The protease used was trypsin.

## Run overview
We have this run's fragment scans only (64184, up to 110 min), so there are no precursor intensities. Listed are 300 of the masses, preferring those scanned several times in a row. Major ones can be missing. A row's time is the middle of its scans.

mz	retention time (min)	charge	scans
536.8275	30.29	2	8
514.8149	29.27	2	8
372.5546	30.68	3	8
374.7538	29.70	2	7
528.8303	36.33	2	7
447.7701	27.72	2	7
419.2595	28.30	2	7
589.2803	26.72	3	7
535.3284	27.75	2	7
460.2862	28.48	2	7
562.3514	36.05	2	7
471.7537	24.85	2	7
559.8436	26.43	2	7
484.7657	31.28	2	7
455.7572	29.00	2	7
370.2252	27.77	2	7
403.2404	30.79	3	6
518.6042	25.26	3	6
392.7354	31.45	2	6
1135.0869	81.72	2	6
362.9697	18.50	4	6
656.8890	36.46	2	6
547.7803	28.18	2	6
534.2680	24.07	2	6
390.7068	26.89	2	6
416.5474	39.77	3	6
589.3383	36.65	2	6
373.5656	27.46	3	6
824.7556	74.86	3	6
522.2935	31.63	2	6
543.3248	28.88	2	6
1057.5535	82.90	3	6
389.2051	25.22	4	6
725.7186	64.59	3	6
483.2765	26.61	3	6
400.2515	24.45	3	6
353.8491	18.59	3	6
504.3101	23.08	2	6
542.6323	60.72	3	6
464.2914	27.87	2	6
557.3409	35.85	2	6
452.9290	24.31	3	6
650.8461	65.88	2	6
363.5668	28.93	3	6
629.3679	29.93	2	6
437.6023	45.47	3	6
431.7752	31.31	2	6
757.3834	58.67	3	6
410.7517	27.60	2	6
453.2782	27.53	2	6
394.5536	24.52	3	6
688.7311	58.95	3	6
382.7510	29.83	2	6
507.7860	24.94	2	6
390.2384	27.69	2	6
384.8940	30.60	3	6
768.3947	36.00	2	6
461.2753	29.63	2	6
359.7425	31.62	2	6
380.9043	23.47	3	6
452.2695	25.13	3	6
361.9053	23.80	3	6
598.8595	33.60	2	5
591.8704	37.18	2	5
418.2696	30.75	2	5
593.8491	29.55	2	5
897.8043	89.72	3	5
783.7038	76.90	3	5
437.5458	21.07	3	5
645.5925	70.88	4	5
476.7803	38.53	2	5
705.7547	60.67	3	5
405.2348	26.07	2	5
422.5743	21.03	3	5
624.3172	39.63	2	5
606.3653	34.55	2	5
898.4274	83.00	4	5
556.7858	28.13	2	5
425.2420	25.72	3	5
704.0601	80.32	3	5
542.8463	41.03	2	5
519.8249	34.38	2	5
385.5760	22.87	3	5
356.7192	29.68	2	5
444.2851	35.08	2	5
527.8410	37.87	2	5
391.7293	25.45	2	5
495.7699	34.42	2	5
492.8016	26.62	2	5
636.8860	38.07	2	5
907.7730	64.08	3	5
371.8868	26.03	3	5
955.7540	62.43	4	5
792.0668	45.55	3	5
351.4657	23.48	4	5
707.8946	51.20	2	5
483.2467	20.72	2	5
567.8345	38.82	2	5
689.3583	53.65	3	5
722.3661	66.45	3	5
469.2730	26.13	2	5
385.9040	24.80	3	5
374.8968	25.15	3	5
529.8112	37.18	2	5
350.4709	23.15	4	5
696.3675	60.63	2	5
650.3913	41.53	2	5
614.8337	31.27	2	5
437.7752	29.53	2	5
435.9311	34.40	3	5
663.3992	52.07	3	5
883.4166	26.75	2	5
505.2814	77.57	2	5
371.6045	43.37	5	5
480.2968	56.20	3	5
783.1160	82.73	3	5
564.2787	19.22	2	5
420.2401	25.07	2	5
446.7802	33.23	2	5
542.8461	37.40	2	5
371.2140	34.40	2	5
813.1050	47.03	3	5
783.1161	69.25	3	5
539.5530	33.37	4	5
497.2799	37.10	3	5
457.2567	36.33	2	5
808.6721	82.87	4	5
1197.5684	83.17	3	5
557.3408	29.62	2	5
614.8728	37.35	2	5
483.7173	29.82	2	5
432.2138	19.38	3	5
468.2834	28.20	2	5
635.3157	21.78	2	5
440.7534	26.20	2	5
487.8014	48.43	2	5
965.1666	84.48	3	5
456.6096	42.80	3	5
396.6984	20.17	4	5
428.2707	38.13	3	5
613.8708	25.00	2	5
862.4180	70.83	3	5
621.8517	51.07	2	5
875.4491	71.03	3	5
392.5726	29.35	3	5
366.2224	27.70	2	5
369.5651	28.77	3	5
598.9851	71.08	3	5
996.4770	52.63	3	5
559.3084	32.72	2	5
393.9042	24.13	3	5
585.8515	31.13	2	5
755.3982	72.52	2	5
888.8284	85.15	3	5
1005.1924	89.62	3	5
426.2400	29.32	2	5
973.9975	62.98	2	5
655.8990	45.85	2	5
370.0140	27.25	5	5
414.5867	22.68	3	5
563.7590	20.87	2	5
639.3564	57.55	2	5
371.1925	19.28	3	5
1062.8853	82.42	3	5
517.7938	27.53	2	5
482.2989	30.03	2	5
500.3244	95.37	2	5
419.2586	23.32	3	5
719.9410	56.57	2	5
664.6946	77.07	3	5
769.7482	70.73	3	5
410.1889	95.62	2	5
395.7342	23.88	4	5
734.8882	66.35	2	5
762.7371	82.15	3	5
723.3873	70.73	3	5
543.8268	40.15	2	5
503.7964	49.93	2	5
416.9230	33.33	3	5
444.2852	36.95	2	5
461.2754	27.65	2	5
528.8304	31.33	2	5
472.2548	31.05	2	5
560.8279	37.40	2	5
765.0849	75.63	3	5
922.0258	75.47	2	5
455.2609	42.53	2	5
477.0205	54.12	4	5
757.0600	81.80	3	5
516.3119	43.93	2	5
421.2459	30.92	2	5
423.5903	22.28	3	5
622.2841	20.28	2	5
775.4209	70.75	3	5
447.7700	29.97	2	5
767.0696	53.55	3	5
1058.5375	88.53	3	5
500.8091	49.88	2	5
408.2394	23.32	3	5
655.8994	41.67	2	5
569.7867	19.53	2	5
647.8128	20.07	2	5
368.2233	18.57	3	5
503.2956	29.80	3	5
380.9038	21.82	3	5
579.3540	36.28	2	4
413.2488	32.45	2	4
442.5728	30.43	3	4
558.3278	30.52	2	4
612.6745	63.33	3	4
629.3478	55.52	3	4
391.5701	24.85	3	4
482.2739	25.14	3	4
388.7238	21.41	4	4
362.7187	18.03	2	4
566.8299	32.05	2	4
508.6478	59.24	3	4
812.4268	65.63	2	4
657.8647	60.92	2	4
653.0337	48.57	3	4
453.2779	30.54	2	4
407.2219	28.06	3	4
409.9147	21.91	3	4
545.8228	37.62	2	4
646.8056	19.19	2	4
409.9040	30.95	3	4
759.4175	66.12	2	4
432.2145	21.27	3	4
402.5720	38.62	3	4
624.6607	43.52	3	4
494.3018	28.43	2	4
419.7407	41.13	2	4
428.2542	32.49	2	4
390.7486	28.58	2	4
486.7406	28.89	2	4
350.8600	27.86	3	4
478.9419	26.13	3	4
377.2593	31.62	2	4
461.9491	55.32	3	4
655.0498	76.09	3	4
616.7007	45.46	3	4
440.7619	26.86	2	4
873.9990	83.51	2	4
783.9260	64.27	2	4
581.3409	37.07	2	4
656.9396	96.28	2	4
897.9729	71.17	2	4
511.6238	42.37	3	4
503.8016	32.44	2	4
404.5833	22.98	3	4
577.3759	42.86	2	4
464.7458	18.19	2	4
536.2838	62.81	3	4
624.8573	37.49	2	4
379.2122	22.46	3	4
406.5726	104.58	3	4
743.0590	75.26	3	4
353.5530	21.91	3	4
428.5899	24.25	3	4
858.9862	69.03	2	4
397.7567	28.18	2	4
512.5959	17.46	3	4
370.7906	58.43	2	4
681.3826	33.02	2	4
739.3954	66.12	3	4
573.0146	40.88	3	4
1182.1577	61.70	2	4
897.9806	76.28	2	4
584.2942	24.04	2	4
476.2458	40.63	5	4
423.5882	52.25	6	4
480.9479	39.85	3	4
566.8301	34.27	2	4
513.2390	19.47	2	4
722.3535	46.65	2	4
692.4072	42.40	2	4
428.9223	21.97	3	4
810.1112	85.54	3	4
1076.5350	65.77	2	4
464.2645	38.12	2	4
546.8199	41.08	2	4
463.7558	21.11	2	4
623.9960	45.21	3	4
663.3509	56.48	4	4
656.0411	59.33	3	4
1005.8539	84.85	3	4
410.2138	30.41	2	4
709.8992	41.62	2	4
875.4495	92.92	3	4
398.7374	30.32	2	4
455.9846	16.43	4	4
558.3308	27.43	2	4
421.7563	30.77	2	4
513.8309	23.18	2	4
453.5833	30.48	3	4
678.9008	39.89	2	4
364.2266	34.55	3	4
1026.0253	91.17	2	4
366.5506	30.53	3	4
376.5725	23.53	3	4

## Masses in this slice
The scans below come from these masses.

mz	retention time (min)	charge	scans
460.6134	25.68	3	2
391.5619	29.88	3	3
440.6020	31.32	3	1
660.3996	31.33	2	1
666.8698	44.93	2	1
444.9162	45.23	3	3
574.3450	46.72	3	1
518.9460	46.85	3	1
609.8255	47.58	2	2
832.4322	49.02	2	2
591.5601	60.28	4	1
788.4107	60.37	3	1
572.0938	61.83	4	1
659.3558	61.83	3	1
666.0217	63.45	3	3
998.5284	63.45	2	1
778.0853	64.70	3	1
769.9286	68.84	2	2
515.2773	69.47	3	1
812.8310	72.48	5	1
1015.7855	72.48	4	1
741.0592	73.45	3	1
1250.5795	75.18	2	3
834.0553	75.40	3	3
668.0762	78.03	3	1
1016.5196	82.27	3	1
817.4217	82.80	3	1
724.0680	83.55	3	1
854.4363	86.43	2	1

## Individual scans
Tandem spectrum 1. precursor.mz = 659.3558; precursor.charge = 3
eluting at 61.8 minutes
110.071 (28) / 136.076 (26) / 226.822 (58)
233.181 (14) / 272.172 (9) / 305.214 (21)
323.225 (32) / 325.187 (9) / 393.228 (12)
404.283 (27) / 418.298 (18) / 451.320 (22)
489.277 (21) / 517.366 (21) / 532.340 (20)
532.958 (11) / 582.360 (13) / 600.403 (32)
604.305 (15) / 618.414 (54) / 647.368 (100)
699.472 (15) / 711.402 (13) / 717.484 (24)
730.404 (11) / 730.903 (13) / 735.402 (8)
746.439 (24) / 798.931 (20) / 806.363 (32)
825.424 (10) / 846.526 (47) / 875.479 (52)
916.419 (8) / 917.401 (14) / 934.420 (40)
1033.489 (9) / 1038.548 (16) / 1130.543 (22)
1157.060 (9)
Peaks accounted for: 618.414 b3+, 846.526 b5+, 934.420 y8+, 600.403 b3-H2O+, 806.363 y7+, 404.283 b1+, 717.484 b4+, 1130.543 y10+, 305.214 tag ion, 489.277 y4+, 517.366 b2+, 699.472 b4-H2O+, 604.305 y5+, 917.401 y8-NH3+, 1033.489 y9+, 325.187 int. PVQ, 916.419 y8-H2O+
Best hit: [+304.2071]-VLTVEPVQSDDTNVR
Probability correct: 0.99

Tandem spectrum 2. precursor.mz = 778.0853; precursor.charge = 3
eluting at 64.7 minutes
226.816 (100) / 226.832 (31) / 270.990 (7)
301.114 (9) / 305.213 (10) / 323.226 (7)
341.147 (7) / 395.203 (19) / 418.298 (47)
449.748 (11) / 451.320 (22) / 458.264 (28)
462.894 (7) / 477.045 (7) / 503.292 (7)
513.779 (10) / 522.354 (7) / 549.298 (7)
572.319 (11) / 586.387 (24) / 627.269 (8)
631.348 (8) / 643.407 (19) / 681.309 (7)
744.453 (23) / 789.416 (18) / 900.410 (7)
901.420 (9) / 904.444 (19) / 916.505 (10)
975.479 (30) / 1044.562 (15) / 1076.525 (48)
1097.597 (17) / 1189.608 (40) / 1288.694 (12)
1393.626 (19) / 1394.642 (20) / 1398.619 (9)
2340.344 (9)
Peaks accounted for: 1076.525 y11+, 418.298 b1+, 1189.608 y12+, 975.479 y10+, 586.387 b3+, 744.453 b5+, 904.444 y9+, 643.407 b4+, 789.416 y8+, 1044.562 b8+, 1288.694 y13+, 305.213 tag ion, 916.505 b7+, 301.114 int. N[+0.9840]GQ, 631.348 y6+, 503.292 y5+
Best hit: [+304.2071]-LPAGTN[+0.9840]GQVLTADSAQASGLR
Probability correct: 0.85
Competing matches: anything else, 0.15

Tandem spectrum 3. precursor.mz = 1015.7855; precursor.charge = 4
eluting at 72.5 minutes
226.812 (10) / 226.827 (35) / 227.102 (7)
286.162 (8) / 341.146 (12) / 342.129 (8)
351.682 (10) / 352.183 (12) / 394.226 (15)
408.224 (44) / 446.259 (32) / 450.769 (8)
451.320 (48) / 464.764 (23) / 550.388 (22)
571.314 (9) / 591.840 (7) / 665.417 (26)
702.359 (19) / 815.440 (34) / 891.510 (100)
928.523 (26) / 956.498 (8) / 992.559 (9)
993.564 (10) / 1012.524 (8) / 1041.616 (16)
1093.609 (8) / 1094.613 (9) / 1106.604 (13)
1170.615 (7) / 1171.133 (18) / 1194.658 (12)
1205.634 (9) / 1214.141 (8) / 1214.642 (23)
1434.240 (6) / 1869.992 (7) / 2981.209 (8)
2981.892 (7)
Peaks accounted for: 891.510 y5+, 451.320 y1+, 408.224 b4++, 815.440 b4+, 446.259 y5++, 665.417 y3+, 928.523 b5+, 464.764 b5++, 550.388 y2+, 702.359 b3+, 1041.616 b6+, 1194.658 y8+, 341.146 int. PEN, 351.682 b3++, 993.564 y6+ iso1, 571.314 b2+, 1094.613 y7+ iso1, 992.559 y6+, 1205.634 b16-NH3++, 286.162 b2++, 342.129 int. PED, 1093.609 y7+, 1214.141 b16++, 1170.615 b15++, 227.102 int. PE
Best hit: [+304.2071]-HEMIIIGTTDTDFK[+304.2071]ESPENVTTTPEDVK[+304.2071]
Probability correct: 0.99

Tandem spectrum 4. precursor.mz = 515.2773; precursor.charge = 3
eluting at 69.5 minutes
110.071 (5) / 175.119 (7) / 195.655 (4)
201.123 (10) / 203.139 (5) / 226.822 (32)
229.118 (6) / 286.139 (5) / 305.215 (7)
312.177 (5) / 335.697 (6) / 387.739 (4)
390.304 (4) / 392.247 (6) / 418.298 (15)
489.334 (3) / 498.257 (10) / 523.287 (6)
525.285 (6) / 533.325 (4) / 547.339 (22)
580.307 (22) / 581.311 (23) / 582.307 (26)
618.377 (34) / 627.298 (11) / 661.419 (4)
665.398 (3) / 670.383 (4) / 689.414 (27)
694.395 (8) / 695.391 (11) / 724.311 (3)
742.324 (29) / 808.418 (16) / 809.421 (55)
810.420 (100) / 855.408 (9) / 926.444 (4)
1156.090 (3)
Peaks accounted for: 618.377 b3+, 742.324 y5+, 689.414 b4+, 547.339 b2+, 418.298 b1+, 627.298 y4+, 498.257 y3+, 855.408 y6+, 175.119 y1+, 305.215 tag ion, 312.177 y2+, 110.071 Imm-H, 926.444 y7+, 390.304 a1+, 661.419 a4+, 724.311 y5-H2O+
Best hit: [+304.2071]-IQ[+0.9840]AALDEWHR
Probability correct: 0.99

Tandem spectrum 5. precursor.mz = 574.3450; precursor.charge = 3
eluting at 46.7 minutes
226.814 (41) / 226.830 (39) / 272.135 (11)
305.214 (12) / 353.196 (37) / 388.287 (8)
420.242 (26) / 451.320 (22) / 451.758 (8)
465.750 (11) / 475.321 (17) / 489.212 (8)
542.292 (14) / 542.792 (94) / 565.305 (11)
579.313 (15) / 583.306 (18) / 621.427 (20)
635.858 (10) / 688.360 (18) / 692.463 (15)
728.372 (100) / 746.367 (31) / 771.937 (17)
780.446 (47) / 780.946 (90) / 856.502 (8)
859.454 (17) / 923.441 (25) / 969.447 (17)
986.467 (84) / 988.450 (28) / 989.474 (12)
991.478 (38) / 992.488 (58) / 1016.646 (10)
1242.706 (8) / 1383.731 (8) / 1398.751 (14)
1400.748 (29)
Peaks accounted for: 353.196 b3++, 451.320 y1+, 621.427 y3+, 688.360 b3-NH3+, 692.463 y4+, 579.313 b8++, 542.292 b7-NH3++, 305.214 tag ion, 465.750 b5++, 635.858 b9++, 1016.646 y7+
Best hit: [+304.2071]-ERDPQVAGLK[+304.2071]
Probability correct: 0.99

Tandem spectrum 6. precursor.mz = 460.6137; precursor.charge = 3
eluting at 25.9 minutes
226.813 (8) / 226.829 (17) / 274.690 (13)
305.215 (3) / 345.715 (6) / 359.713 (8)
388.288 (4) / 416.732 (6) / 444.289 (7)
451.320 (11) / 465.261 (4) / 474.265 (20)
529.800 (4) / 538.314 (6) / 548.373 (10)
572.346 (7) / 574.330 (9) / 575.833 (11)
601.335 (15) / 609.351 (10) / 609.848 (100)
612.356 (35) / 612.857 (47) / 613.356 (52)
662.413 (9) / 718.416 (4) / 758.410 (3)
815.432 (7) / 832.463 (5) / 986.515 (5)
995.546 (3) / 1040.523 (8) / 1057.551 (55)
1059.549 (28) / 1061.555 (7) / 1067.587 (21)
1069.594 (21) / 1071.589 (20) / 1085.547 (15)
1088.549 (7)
Peaks accounted for: 274.690 y2++, 451.320 y1+, 548.373 y2+, 662.413 y4+, 359.713 b3++, 572.346 b2-NH3+, 815.432 b5-NH3+, 416.732 b5++, 832.463 b5+, 718.416 b3+, 465.261 b6++, 305.215 tag ion, 758.410 b4-NH3+
Best hit: [+304.2071]-RQEGGPK[+304.2071]
Probability correct: 0.90

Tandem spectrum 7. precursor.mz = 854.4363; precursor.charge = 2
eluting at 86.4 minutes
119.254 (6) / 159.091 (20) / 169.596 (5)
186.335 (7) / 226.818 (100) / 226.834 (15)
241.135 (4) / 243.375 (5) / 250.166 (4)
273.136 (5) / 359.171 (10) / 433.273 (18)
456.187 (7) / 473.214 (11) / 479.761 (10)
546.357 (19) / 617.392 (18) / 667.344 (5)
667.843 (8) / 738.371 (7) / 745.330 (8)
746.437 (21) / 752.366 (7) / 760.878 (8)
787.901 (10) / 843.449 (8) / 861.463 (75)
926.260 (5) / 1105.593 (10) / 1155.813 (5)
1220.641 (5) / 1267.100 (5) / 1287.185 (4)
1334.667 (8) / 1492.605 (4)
Peaks accounted for: 861.463 b5+, 746.437 b4+, 159.091 Imm-W, 546.357 b2+, 617.392 b3+, 433.273 b1+, 473.214 int. PFNN, 359.171 int. PFN, 1105.593 b7+, 843.449 b5-H2O+
Best hit: [+304.2071]-QLAEDPFNNWVA
Probability correct: 0.99

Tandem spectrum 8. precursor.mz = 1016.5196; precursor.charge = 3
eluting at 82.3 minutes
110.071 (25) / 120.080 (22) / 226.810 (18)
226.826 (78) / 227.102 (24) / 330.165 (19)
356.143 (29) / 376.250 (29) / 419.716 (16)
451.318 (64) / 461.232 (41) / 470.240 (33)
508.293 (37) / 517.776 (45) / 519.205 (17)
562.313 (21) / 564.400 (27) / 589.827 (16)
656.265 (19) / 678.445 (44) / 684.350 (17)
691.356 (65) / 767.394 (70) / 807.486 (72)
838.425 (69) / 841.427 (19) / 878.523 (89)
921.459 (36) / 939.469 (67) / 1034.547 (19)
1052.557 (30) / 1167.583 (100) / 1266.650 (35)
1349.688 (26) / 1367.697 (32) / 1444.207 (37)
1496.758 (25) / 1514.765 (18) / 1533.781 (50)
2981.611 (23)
Peaks accounted for: 1167.583 b8+, 878.523 y5+, 807.486 y4+, 767.394 y10++, 838.425 b5+, 939.469 b6+, 691.356 b4+, 451.318 y1+, 1533.781 y10+, 678.445 y3+, 508.293 y6++, 921.459 b6-H2O+, 1266.650 b9+, 1367.697 b10+, 1052.557 b7+, 376.250 b1+, 356.143 int. PEE, 564.400 y2+, 1349.688 b10-H2O+, 110.071 Imm-H, 1496.758 b11-H2O+, 227.102 int. PE, 120.080 Imm-F, 562.313 b3+, 330.165 int. TID, 656.265 int. PEEYH, 1034.547 b7-H2O+, 1514.765 b11+, 519.205 int. PEEY, 589.827 y7++
Best hit: [+304.2071]-AGEEFTIDVTFPEEYHAENLK[+304.2071]
Probability correct: 0.99

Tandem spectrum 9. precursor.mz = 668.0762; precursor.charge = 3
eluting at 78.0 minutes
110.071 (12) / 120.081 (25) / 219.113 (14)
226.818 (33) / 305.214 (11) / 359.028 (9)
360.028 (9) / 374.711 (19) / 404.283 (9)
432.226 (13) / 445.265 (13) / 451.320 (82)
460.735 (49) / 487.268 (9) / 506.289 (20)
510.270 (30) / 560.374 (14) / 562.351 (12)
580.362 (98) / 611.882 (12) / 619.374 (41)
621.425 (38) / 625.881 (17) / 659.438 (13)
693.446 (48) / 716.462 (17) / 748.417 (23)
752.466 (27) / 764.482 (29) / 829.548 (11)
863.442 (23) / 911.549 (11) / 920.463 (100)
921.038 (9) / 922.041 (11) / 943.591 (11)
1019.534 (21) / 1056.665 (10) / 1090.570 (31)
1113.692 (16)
Peaks accounted for: 451.320 y1+, 621.425 y3+, 752.466 y4+, 625.881 b11++, 716.462 b5+, 1113.692 b10+, 560.374 b3+, 445.265 y5++, 659.438 b4+, 110.071 Imm-H, 943.591 b8+, 829.548 b6+, 305.214 tag ion, 1056.665 b9+, 404.283 b1+
Best hit: [+304.2071]-VGVVGIGGLGHMGIK[+304.2071]
Probability correct: 0.99
Looks chimeric with: [+304.2071]-SNLEDGVAFAIEK[+304.2071], charge 3, m/z 667.71; its peaks: 506.289 b2+, 580.362 y2+, 619.374 b3+, 693.446 y3+, 748.417 b4+, 764.482 y4+, 863.442 b5+, 911.549 y5+, 920.463 b6+, 1019.534 b7+, 1090.570 b8+

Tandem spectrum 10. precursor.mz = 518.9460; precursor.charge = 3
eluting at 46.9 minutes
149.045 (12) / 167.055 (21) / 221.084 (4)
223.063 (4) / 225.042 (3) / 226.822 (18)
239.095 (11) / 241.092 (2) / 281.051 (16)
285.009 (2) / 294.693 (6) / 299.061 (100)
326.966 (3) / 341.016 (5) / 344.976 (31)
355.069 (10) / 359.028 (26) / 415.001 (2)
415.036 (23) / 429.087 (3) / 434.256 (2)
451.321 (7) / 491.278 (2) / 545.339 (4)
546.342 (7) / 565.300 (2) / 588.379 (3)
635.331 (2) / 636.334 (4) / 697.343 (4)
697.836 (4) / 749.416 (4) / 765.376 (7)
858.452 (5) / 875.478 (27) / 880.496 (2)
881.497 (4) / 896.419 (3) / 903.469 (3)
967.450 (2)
Peaks accounted for: 765.376 b4+, 451.321 y1+, 294.693 y2++, 636.334 b3+, 588.379 y2+, 896.419 b5+, 565.300 b2+, 967.450 b6+, 434.256 b1+
Best hit: [+304.2071]-EMAEMAHK[+304.2071]
Probability correct: 0.90

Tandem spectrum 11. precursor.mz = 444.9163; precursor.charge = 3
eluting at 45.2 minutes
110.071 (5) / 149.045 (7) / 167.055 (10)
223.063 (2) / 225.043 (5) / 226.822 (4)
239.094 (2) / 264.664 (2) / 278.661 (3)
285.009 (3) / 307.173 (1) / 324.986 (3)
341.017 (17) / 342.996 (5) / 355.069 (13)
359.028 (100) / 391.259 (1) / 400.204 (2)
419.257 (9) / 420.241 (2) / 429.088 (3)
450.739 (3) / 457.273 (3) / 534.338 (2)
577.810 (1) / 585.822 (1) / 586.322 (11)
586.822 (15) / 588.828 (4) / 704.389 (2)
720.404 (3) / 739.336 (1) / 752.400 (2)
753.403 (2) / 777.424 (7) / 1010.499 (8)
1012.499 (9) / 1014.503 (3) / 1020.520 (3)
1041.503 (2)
Peaks accounted for: 419.257 b1+, 777.424 y7+, 110.071 Imm-H, 720.404 y6+, 278.661 b2++, 534.338 y4+, 400.204 b5++, 307.173 b3++, 391.259 a1+
Best hit: [+304.2071]-NHGGEFVLR
Probability correct: 0.90

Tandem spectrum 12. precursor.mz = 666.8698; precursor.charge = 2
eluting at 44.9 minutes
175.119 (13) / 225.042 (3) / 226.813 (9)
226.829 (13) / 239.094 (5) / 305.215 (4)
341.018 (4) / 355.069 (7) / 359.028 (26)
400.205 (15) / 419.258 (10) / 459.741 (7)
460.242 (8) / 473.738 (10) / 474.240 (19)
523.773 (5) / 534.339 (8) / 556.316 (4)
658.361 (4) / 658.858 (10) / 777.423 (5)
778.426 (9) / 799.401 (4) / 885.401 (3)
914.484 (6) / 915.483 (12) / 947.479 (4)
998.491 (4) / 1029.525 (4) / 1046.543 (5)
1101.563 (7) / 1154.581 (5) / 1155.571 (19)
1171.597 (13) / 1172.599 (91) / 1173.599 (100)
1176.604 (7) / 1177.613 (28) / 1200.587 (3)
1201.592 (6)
Same neutral mass as scan 11, in a different charge state and at about the same time. Shared peaks include that scan's b1+, b5++, y4+ and y7+.
Peaks accounted for: 400.205 b5++, 175.119 y1+, 473.738 b6++, 419.258 b1+, 534.339 y4+, 914.484 y8+, 777.423 y7+, 799.401 b5+, 658.361 precursor-NH3++, 556.316 b2+, 305.215 tag ion
Best hit: [+304.2071]-NHGGEFVLR
Probability correct: 0.99

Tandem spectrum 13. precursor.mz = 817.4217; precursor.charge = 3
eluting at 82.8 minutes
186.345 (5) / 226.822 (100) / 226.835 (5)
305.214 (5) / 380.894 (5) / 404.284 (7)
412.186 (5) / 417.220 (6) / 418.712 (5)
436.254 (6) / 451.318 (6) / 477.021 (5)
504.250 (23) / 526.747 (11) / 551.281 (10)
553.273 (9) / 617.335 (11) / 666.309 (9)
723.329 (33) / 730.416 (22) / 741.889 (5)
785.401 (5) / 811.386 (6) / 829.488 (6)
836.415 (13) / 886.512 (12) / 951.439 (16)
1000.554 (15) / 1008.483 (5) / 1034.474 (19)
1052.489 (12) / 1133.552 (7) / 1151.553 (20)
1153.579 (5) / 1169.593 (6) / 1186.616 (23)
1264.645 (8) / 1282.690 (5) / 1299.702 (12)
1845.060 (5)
Peaks accounted for: 723.329 b4+, 1186.616 y12+, 504.250 y5+, 730.416 y7+, 1151.553 b8+, 1034.474 b7-H2O+, 951.439 b6+, 1000.554 y10+, 836.415 b5+, 1299.702 y13+, 886.512 y9+, 1052.489 b7+, 617.335 y6+, 551.281 b2+, 666.309 b3+, 1264.645 b9+, 1133.552 b8-H2O+, 829.488 y8+, 417.220 y4+, 1169.593 y12-NH3+, 436.254 b1+, 305.214 tag ion
Best hit: [+304.2071]-MDDGLDTVIGENGVLLSGGQR
Probability correct: 0.99

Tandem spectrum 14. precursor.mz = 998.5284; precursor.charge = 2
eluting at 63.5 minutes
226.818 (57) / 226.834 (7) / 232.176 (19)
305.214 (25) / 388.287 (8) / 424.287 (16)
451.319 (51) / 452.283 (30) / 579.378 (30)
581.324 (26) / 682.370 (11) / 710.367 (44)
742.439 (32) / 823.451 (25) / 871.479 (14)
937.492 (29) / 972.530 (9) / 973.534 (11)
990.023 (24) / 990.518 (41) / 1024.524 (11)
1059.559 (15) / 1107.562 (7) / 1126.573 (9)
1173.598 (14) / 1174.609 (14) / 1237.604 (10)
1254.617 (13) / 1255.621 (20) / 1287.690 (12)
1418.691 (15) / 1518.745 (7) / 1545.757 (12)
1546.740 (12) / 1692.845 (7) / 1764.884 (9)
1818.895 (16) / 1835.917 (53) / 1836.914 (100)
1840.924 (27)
Peaks accounted for: 451.319 y1+, 710.367 b3+, 990.518 precursor-NH3++ iso1, 742.439 y3+, 452.283 b1+, 579.378 y2+, 937.492 b5+, 581.324 b2+, 305.214 tag ion, 823.451 b4+, 990.023 precursor-NH3++, 424.287 a1+, 1059.559 y6+, 871.479 y4+, 1174.609 y7+ iso1, 1173.598 y7+, 1254.617 b8+, 1024.524 b6+, 682.370 a3+, 973.534 y5+ iso1, 972.530 y5+, 1107.562 b7-H2O+
Best hit: [+304.2071]-FEELNSTEYQK[+304.2071]
Probability correct: 0.99

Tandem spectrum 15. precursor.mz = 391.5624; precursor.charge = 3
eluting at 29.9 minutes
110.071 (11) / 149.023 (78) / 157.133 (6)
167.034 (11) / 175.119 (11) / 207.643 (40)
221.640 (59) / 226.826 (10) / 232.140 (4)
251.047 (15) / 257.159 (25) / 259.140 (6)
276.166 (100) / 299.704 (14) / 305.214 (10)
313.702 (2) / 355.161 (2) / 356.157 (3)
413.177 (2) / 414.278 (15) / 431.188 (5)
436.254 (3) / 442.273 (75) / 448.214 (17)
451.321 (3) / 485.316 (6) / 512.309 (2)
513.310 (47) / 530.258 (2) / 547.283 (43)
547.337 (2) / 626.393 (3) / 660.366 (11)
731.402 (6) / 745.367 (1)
Peaks accounted for: 276.166 y2+, 442.273 b1+, 221.640 b1++, 513.310 b2+, 547.283 y5+, 257.159 b2++, 448.214 y4+, 414.278 a1+, 660.366 y6+, 110.071 Imm-H, 175.119 y1+, 305.214 tag ion, 485.316 a2+, 731.402 y7+, 259.140 y2-NH3+, 431.188 y4-NH3+, 626.393 b3+, 530.258 y5-NH3+, 313.702 b3++
Best hit: [+304.2071]-HAIVGDTR
Probability correct: 0.99

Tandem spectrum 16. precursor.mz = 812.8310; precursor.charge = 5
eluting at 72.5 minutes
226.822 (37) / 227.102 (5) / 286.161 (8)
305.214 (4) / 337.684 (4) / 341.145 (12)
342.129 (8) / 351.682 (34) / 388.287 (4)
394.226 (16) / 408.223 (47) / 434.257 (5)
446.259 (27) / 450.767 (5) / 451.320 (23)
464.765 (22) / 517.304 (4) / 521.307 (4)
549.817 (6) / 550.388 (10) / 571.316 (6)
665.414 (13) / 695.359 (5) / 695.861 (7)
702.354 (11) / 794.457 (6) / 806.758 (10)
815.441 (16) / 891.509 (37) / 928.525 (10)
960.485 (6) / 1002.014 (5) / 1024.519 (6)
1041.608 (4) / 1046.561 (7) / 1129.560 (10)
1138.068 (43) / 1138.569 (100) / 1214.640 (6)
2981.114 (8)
Same neutral mass as scan 3, at another charge and at about the same time. Recurring here: that scan's b5+, b5++, b6+, y1+, y2+, y3+, y5+ and y5++.
Peaks accounted for: 408.223 b4++, 891.509 y5+, 351.682 b3++, 446.259 y5++, 451.320 y1+, 464.765 b5++, 815.441 b4+, 665.414 y3+, 341.145 int. PEN, 702.354 b3+, 550.388 y2+, 928.525 b5+, 286.161 b2++, 342.129 int. PED, 794.457 y4+, 549.817 b7++, 571.316 b2+, 227.102 int. PE, 521.307 b6++, 305.214 tag ion, 1041.608 b6+
Best hit: [+304.2071]-HEMIIIGTTDTDFK[+304.2071]ESPENVTTTPEDVK[+304.2071]
Probability correct: 0.90

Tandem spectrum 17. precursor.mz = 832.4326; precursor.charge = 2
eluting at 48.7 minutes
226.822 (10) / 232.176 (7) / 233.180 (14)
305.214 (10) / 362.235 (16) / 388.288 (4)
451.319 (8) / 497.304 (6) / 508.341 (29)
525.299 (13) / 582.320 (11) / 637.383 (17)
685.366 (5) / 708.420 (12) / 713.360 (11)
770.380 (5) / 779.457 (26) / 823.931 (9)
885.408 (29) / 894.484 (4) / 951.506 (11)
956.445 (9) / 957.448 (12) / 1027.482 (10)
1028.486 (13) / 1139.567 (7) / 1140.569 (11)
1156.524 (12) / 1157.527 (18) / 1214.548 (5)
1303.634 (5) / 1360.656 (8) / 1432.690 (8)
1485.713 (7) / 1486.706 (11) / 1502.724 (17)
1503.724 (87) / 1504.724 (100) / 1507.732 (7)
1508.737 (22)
Peaks accounted for: 508.341 y2+, 885.408 b6+, 779.457 y5+, 637.383 y3+, 362.235 b1+, 525.299 b2+, 708.420 y4+, 1156.524 b9+, 951.506 y7+, 582.320 b3+, 713.360 b4+, 305.214 tag ion, 1027.482 b8+, 956.445 b7+, 451.319 y1+, 1139.567 y9+, 497.304 a2+, 685.366 a4+, 770.380 b5+, 894.484 y6+
Best hit: [+304.2071]-GYGMGDAAEGK[+304.2071]
Probability correct: 0.99

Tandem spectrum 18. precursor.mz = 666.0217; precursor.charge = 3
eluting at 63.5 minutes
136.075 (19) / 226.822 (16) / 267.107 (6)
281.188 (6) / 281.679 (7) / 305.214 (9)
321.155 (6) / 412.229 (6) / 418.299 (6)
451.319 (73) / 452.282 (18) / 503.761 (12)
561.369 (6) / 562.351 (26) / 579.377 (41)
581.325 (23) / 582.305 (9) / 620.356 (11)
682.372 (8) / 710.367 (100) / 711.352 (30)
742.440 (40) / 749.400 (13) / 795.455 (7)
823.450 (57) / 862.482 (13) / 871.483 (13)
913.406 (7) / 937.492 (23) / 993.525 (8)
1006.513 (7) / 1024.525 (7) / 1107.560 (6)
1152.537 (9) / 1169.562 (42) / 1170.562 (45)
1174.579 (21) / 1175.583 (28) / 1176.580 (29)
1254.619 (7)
The same neutral mass as scan 14, at another charge and at about the same time. The peaks in common include scan 14's b4+, b5+, b6+, b8+, y1+, y2+, y3+ and y4+.
Peaks accounted for: 710.367 b3+, 451.319 y1+, 823.450 b4+, 579.377 y2+, 742.440 y3+, 562.351 y2-NH3+, 581.325 b2+, 937.492 b5+, 136.075 Imm-Y, 452.282 b1+, 871.483 y4+, 305.214 tag ion, 682.372 a3+, 795.455 a4+, 1254.619 b8+, 281.679 y2-NH3++, 1006.513 b6-H2O+, 1024.525 b6+, 561.369 y2-H2O+, 1107.560 b7-H2O+
Best hit: [+304.2071]-FEELNSTEYQK[+304.2071]
Probability correct: 0.99
Looks chimeric with: [+304.2071]-ISDELMYR, charge 2, m/z 665.85; its peaks: 582.305 y4+, 620.356 b3+, 711.352 y5+, 749.400 b4+, 862.482 b5+, 913.406 y7+, 993.525 b6+

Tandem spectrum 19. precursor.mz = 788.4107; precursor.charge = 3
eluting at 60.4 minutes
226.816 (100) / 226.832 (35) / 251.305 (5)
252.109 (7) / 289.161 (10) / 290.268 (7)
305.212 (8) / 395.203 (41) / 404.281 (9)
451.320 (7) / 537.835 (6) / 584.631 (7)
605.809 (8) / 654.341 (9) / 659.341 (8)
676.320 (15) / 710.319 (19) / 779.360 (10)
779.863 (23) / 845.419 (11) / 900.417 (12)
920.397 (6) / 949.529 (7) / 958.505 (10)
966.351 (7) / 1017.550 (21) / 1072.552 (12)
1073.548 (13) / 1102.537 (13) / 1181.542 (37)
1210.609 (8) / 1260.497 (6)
Peaks accounted for: 1017.550 b6+, 1073.548 y8+ iso1, 1072.552 y8+, 845.419 y6+, 958.505 y7+, 289.161 y2+, 404.281 b1+, 305.212 tag ion, 659.341 y5+
Best hit: [+304.2071]-VQEQLDHHNLWQLENR
Probability correct: 0.90

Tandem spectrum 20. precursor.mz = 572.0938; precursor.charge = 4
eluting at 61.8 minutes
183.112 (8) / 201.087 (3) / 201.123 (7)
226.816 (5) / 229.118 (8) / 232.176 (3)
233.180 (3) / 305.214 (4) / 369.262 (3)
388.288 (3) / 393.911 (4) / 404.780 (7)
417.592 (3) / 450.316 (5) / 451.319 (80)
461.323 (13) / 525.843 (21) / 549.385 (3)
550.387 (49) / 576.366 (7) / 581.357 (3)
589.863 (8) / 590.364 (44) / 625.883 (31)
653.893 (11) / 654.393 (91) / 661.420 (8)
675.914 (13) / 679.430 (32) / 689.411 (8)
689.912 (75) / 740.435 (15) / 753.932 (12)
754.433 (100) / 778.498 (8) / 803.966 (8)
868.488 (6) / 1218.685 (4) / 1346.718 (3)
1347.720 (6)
Peaks accounted for: 754.433 b9++, 654.393 b7++, 451.319 y1+, 689.912 b8++, 550.387 y2+, 590.364 b5++, 679.430 y3+, 625.883 b6++, 525.843 b4++, 461.323 b3++, 661.420 y3-H2O+, 229.118 int. EV, 803.966 b10++, 778.498 y4+, 201.123 int. EV-CO, 404.780 b2++, 868.488 b11++, 305.214 tag ion, 581.357 b5-H2O++, 369.262 b1++, 201.087 int. EA, 1346.718 y10-H2O+
Best hit: [+304.2071]-K[+304.2071]ALEEAGAEVEVK[+304.2071]
Probability correct: 0.99

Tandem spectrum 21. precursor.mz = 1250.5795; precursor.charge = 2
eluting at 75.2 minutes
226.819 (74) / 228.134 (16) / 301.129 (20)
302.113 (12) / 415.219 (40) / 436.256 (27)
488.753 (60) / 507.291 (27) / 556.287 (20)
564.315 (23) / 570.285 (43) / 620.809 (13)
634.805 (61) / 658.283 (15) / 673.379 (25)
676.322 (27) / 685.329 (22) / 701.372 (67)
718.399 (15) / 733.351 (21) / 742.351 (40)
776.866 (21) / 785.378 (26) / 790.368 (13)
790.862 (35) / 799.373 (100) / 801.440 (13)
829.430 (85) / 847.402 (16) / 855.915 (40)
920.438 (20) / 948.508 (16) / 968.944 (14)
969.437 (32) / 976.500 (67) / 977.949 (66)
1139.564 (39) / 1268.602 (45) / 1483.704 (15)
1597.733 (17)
Peaks accounted for: 799.373 b11++, 829.430 b5+, 976.500 b6+, 701.372 b4+, 977.949 b14++, 1268.602 b8+, 855.915 b12++, 742.351 b10++, 1139.564 b7+, 790.862 b11-NH3++, 969.437 b14-NH3++, 436.256 b1+, 676.322 b9-H2O++, 507.291 b2+, 673.379 a4+, 564.315 b3+, 685.329 b9++, 733.351 b10-H2O++, 301.129 int. WN, 920.438 b13++, 1597.733 b11+, 847.402 b12-NH3++, 948.508 a6+, 228.134 y2-H2O+, 1483.704 b10+, 801.440 a5+, 790.368 b11-H2O++, 302.113 int. DW
Best hit: [+304.2071]-MAGHQFYETNNIEDWNLN
Probability correct: 0.99

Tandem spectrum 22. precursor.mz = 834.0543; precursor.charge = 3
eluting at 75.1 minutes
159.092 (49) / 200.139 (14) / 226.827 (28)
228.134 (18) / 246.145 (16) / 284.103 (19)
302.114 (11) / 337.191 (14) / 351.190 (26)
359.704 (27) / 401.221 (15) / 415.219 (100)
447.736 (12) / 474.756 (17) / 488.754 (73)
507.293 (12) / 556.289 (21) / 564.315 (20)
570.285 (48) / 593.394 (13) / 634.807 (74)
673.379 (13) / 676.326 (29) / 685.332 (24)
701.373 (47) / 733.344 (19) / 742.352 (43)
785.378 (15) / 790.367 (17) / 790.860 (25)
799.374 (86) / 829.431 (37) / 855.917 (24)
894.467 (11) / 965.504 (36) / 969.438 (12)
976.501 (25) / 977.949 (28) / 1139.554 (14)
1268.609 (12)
Same neutral mass as scan 21, at another charge and at about the same time. Shared peaks include that scan's b6+, b7+, b8+, b9++, b10++, b11++, b12++ and b14++.
Peaks accounted for: 415.219 b5++, 799.374 b11++, 634.807 b8++, 488.754 b6++, 159.092 Imm-W, 570.285 b7++, 701.373 b4+, 742.352 b10++, 829.431 b5+, 676.326 b9-H2O++, 977.949 b14++, 351.190 b4++, 790.860 b11-NH3++, 976.501 b6+, 855.917 b12++, 685.332 b9++, 564.315 b3+, 733.344 b10-H2O++, 228.134 y2-H2O+, 790.367 b11-H2O++, 246.145 y2+, 1139.554 b7+, 673.379 a4+, 507.293 b2+, 969.438 b14-NH3++, 1268.609 b8+, 302.114 int. DW
Best hit: [+304.2071]-MAGHQFYETNNIEDWNLN
Probability correct: 0.99

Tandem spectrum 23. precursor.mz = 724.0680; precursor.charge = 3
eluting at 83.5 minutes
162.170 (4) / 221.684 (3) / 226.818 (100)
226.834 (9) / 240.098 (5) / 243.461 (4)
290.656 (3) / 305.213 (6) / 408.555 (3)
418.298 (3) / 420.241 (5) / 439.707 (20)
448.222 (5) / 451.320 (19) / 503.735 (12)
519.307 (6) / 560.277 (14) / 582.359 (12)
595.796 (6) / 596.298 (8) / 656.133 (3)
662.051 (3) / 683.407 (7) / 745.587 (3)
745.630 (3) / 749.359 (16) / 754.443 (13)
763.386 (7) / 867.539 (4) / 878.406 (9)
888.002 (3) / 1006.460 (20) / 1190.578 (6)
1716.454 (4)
Peaks accounted for: 1006.460 b6+, 451.320 y1+, 749.359 b4+, 754.443 y4+, 582.359 y2+, 878.406 b5+, 683.407 y3+, 305.213 tag ion, 1190.578 b8+, 519.307 b2+, 420.241 b1+
Best hit: [+304.2071]-DVN[+0.9840]DEQLALIATMK[+304.2071]
Probability correct: 0.95

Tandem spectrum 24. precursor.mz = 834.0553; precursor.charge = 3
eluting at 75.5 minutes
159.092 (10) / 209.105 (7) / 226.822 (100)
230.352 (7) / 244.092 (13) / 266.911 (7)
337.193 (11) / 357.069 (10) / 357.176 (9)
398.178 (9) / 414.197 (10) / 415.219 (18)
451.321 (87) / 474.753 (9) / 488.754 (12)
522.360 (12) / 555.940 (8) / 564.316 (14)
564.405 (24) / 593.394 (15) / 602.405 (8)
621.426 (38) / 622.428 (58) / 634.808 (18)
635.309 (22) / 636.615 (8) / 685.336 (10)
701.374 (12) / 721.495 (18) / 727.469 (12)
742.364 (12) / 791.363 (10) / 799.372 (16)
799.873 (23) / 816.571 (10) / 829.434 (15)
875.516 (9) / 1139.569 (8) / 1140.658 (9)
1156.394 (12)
The same neutral mass as scan 21, in a different charge state and at about the same time. Recurring here: that scan's b3+, b4+, b5+, b7+, b9++ and b11++.
Peaks accounted for: 799.873 b11++ iso1, 635.309 b8++ iso1, 634.808 b8++, 415.219 b5++, 799.372 b11++, 829.434 b5+, 564.316 b3+, 701.374 b4+, 488.754 b6++, 685.336 b9++, 159.092 Imm-W, 357.176 int. NIE, 1139.569 b7+
Best hit: [+304.2071]-MAGHQFYETNNIEDWNLN
Probability correct: 0.99

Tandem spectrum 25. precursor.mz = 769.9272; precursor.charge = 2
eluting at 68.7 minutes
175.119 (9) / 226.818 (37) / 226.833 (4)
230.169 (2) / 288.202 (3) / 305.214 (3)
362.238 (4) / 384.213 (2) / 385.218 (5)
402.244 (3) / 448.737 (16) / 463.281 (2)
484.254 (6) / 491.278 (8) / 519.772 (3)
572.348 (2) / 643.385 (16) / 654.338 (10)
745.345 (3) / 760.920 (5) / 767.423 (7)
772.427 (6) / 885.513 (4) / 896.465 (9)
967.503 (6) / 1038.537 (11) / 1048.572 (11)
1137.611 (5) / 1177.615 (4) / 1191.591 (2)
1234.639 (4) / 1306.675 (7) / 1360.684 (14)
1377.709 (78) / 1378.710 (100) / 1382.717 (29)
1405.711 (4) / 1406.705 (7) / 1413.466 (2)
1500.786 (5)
Peaks accounted for: 643.385 y6+, 1048.572 y9+, 1038.537 b7+, 654.338 b3+, 175.119 y1+, 896.465 b5+, 491.278 b2+, 767.423 b4+, 967.503 b6+, 772.427 y7+, 385.218 y3-NH3+, 760.920 precursor-H2O++, 1137.611 b8+, 1177.615 y10+, 885.513 y8+, 362.238 b1+, 402.244 y3+, 288.202 y2+, 305.214 tag ion, 463.281 a2+, 572.348 y5+
Best hit: [+304.2071]-GEYIEAAVNLR
Probability correct: 0.99

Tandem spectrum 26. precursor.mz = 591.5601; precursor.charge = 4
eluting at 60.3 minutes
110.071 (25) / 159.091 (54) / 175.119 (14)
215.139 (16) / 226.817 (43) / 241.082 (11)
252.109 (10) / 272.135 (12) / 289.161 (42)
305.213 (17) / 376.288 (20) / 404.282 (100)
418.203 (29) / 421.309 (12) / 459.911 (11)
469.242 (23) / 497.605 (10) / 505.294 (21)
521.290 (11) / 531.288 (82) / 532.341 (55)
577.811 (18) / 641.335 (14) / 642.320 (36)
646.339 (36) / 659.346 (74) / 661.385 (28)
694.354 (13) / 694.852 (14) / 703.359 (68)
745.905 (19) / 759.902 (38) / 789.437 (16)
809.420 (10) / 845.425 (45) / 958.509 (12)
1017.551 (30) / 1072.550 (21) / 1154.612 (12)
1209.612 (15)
Same neutral mass as scan 19, in a different charge state and at about the same time. Recurring here: scan 19's b1+, b6+, y2+, y5+, y6+, y7+ and y8+.
Peaks accounted for: 404.282 b1+, 531.288 y4+, 659.346 y5+, 703.359 b9++, 532.341 b2+, 159.091 Imm-W, 845.425 y6+, 289.161 y2+, 759.902 b10++, 642.320 y5-NH3+, 646.339 b8++, 1017.551 b6+, 418.203 y3+, 661.385 b3+, 110.071 Imm-H, 469.242 b9+++, 1072.550 y8+, 376.288 a1+, 577.811 b7++, 305.213 tag ion, 789.437 b4+, 1209.612 y9+, 175.119 y1+, 641.335 y5-H2O+, 694.852 b9-NH3++, 694.354 b9-H2O++, 958.509 y7+, 272.135 y2-NH3+, 1154.612 b7+, 252.109 int. HN
Best hit: [+304.2071]-VQEQLDHHNLWQLENR
Probability correct: 0.99

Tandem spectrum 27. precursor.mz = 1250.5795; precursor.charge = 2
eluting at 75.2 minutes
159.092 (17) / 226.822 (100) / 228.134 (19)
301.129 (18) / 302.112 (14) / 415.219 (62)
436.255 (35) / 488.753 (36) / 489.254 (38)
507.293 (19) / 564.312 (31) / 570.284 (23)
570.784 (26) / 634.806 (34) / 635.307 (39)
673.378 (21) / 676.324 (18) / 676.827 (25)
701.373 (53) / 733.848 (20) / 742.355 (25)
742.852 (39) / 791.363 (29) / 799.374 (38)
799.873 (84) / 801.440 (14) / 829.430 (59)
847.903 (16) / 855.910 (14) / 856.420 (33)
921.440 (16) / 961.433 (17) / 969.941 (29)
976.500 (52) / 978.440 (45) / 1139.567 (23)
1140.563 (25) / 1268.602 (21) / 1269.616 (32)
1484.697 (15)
The same precursor as scan 21 and at about the same time. Recurring here: that scan's b4+, b5+, b6+, b7+, b8+, b10++, b11++ and b12++.
Peaks accounted for: 829.430 b5+, 701.373 b4+, 976.500 b6+, 742.852 b10++ iso1, 799.374 b11++, 436.255 b1+, 1269.616 b8+ iso1, 564.312 b3+, 676.827 b9-NH3++, 1140.563 b7+ iso1, 742.355 b10++, 1139.567 b7+, 673.378 a4+, 1268.602 b8+, 733.848 b10-NH3++, 507.293 b2+, 228.134 y2-H2O+, 676.324 b9-H2O++, 159.092 Imm-W, 855.910 b12++, 801.440 a5+
Best hit: [+304.2071]-MAGHQFYETNNIEDWNLN
Probability correct: 0.99

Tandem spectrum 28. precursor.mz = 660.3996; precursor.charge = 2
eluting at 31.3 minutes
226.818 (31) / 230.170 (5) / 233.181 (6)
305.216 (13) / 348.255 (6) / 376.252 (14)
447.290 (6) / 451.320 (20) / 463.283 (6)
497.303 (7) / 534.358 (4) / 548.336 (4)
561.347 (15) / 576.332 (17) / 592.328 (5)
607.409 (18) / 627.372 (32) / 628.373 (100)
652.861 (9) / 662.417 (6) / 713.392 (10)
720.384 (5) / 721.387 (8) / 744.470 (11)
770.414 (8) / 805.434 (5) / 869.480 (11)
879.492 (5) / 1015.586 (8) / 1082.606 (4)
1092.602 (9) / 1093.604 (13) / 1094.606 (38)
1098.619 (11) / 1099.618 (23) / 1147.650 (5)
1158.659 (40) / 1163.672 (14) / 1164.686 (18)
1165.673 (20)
Peaks accounted for: 451.320 y1+, 607.409 y3+, 576.332 b3+, 376.252 b1+, 305.216 tag ion, 869.480 b6+, 744.470 y4+, 713.392 b4+, 770.414 b5+, 348.255 a1+, 447.290 b2+, 548.336 a3+
Best hit: [+304.2071]-AAEHGVK[+304.2071]
Probability correct: 0.99

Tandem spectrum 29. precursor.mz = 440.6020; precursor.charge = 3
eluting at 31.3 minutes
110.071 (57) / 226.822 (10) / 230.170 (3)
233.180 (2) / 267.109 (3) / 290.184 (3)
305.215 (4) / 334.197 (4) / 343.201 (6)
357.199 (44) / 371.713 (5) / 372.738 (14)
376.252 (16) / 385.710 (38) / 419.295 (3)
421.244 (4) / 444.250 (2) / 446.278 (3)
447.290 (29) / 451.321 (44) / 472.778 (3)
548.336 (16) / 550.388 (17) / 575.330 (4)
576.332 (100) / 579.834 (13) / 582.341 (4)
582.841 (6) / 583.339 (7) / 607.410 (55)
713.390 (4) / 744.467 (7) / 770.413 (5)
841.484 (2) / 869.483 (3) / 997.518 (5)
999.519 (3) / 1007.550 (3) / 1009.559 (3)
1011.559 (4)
Same neutral mass as scan 28, in a different charge state and at about the same time. Shared peaks include that scan's b2+, b3+, b4+, b5+, b6+, y1+, y3+ and y4+.
Peaks accounted for: 576.332 b3+, 110.071 Imm-H, 607.410 y3+, 357.199 b4++, 451.321 y1+, 385.710 b5++, 447.290 b2+, 550.388 y2+, 548.336 a3+, 376.252 b1+, 372.738 y4++, 744.467 y4+, 770.413 b5+, 305.215 tag ion, 713.390 b4+, 419.295 a2+, 267.109 int. EH, 869.483 b6+, 472.778 y6++, 841.484 a6+
Best hit: [+304.2071]-AAEHGVK[+304.2071]
Probability correct: 0.99

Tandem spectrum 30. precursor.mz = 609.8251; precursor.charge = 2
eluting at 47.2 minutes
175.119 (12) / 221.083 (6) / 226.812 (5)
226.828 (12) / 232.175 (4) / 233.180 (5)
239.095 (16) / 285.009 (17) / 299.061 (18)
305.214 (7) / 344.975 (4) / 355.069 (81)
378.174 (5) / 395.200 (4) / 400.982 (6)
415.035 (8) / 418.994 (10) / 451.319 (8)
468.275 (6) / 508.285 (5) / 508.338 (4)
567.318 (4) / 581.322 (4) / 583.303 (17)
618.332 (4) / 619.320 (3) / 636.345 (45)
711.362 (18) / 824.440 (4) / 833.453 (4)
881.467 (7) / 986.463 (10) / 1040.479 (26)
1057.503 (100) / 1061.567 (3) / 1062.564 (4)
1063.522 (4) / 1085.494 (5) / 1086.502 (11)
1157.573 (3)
Peaks accounted for: 636.345 y5+, 711.362 b3+, 583.303 b2+, 175.119 y1+, 881.467 b5+, 305.214 tag ion, 468.275 b1+, 378.174 y3-NH3+, 508.285 y4+, 395.200 y3+, 824.440 b4+, 619.320 y5-NH3+
Best hit: [+304.2071]-YDQIGYR
Probability correct: 0.65
Competing matches: [+304.2071]-YDQLGYR, 0.30
These differ only by I and L, which have the same mass.

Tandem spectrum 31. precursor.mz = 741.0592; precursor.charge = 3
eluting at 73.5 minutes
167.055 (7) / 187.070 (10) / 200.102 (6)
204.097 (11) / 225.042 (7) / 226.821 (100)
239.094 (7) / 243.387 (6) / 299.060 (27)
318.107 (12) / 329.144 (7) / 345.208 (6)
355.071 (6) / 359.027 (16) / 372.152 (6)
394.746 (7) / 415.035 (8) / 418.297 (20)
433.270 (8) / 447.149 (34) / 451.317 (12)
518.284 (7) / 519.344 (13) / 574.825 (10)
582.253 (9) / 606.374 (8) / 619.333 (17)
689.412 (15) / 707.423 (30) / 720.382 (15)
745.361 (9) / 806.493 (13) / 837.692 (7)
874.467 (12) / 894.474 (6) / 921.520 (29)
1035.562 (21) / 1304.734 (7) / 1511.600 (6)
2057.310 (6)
Peaks accounted for: 707.423 b4+, 921.520 b6+, 1035.562 b7+, 418.297 b1+, 689.412 b4-H2O+, 806.493 b5+, 519.344 b2+, 204.097 y2+, 187.070 y2-NH3+, 606.374 b3+, 329.144 int. VDN, 1304.734 b10+, 372.152 int. QEN
Best hit: [+304.2071]-LTSTVDNLGVAQENLSAAN
Probability correct: 0.99

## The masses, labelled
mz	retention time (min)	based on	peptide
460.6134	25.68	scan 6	[+304.2071]-RQEGGPK[+304.2071]
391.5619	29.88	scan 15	[+304.2071]-HAIVGDTR
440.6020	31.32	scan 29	[+304.2071]-AAEHGVK[+304.2071]
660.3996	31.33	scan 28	[+304.2071]-AAEHGVK[+304.2071]
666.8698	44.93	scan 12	[+304.2071]-NHGGEFVLR
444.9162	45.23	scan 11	[+304.2071]-NHGGEFVLR
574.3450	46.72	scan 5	[+304.2071]-ERDPQVAGLK[+304.2071]
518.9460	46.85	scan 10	[+304.2071]-EMAEMAHK[+304.2071]
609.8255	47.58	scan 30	[+304.2071]-YDQIGYR (I or L uncertain)
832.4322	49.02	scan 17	[+304.2071]-GYGMGDAAEGK[+304.2071]
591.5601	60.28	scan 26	[+304.2071]-VQEQLDHHNLWQLENR
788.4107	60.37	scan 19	[+304.2071]-VQEQLDHHNLWQLENR
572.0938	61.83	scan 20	[+304.2071]-K[+304.2071]ALEEAGAEVEVK[+304.2071]
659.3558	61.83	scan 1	[+304.2071]-VLTVEPVQSDDTNVR
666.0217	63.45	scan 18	[+304.2071]-FEELNSTEYQK[+304.2071]
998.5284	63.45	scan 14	[+304.2071]-FEELNSTEYQK[+304.2071]
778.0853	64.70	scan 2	[+304.2071]-LPAGTN[+0.9840]GQVLTADSAQASGLR
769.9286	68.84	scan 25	[+304.2071]-GEYIEAAVNLR
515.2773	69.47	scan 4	[+304.2071]-IQ[+0.9840]AALDEWHR
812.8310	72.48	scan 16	[+304.2071]-HEMIIIGTTDTDFK[+304.2071]ESPENVTTTPEDVK[+304.2071]
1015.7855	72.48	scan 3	[+304.2071]-HEMIIIGTTDTDFK[+304.2071]ESPENVTTTPEDVK[+304.2071]
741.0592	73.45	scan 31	[+304.2071]-LTSTVDNLGVAQENLSAAN
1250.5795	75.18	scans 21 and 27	[+304.2071]-MAGHQFYETNNIEDWNLN
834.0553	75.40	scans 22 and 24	[+304.2071]-MAGHQFYETNNIEDWNLN
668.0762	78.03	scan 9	[+304.2071]-VGVVGIGGLGHMGIK[+304.2071]
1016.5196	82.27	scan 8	[+304.2071]-AGEEFTIDVTFPEEYHAENLK[+304.2071]
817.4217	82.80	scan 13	[+304.2071]-MDDGLDTVIGENGVLLSGGQR
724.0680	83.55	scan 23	[+304.2071]-DVN[+0.9840]DEQLALIATMK[+304.2071]
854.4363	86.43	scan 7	[+304.2071]-QLAEDPFNNWVA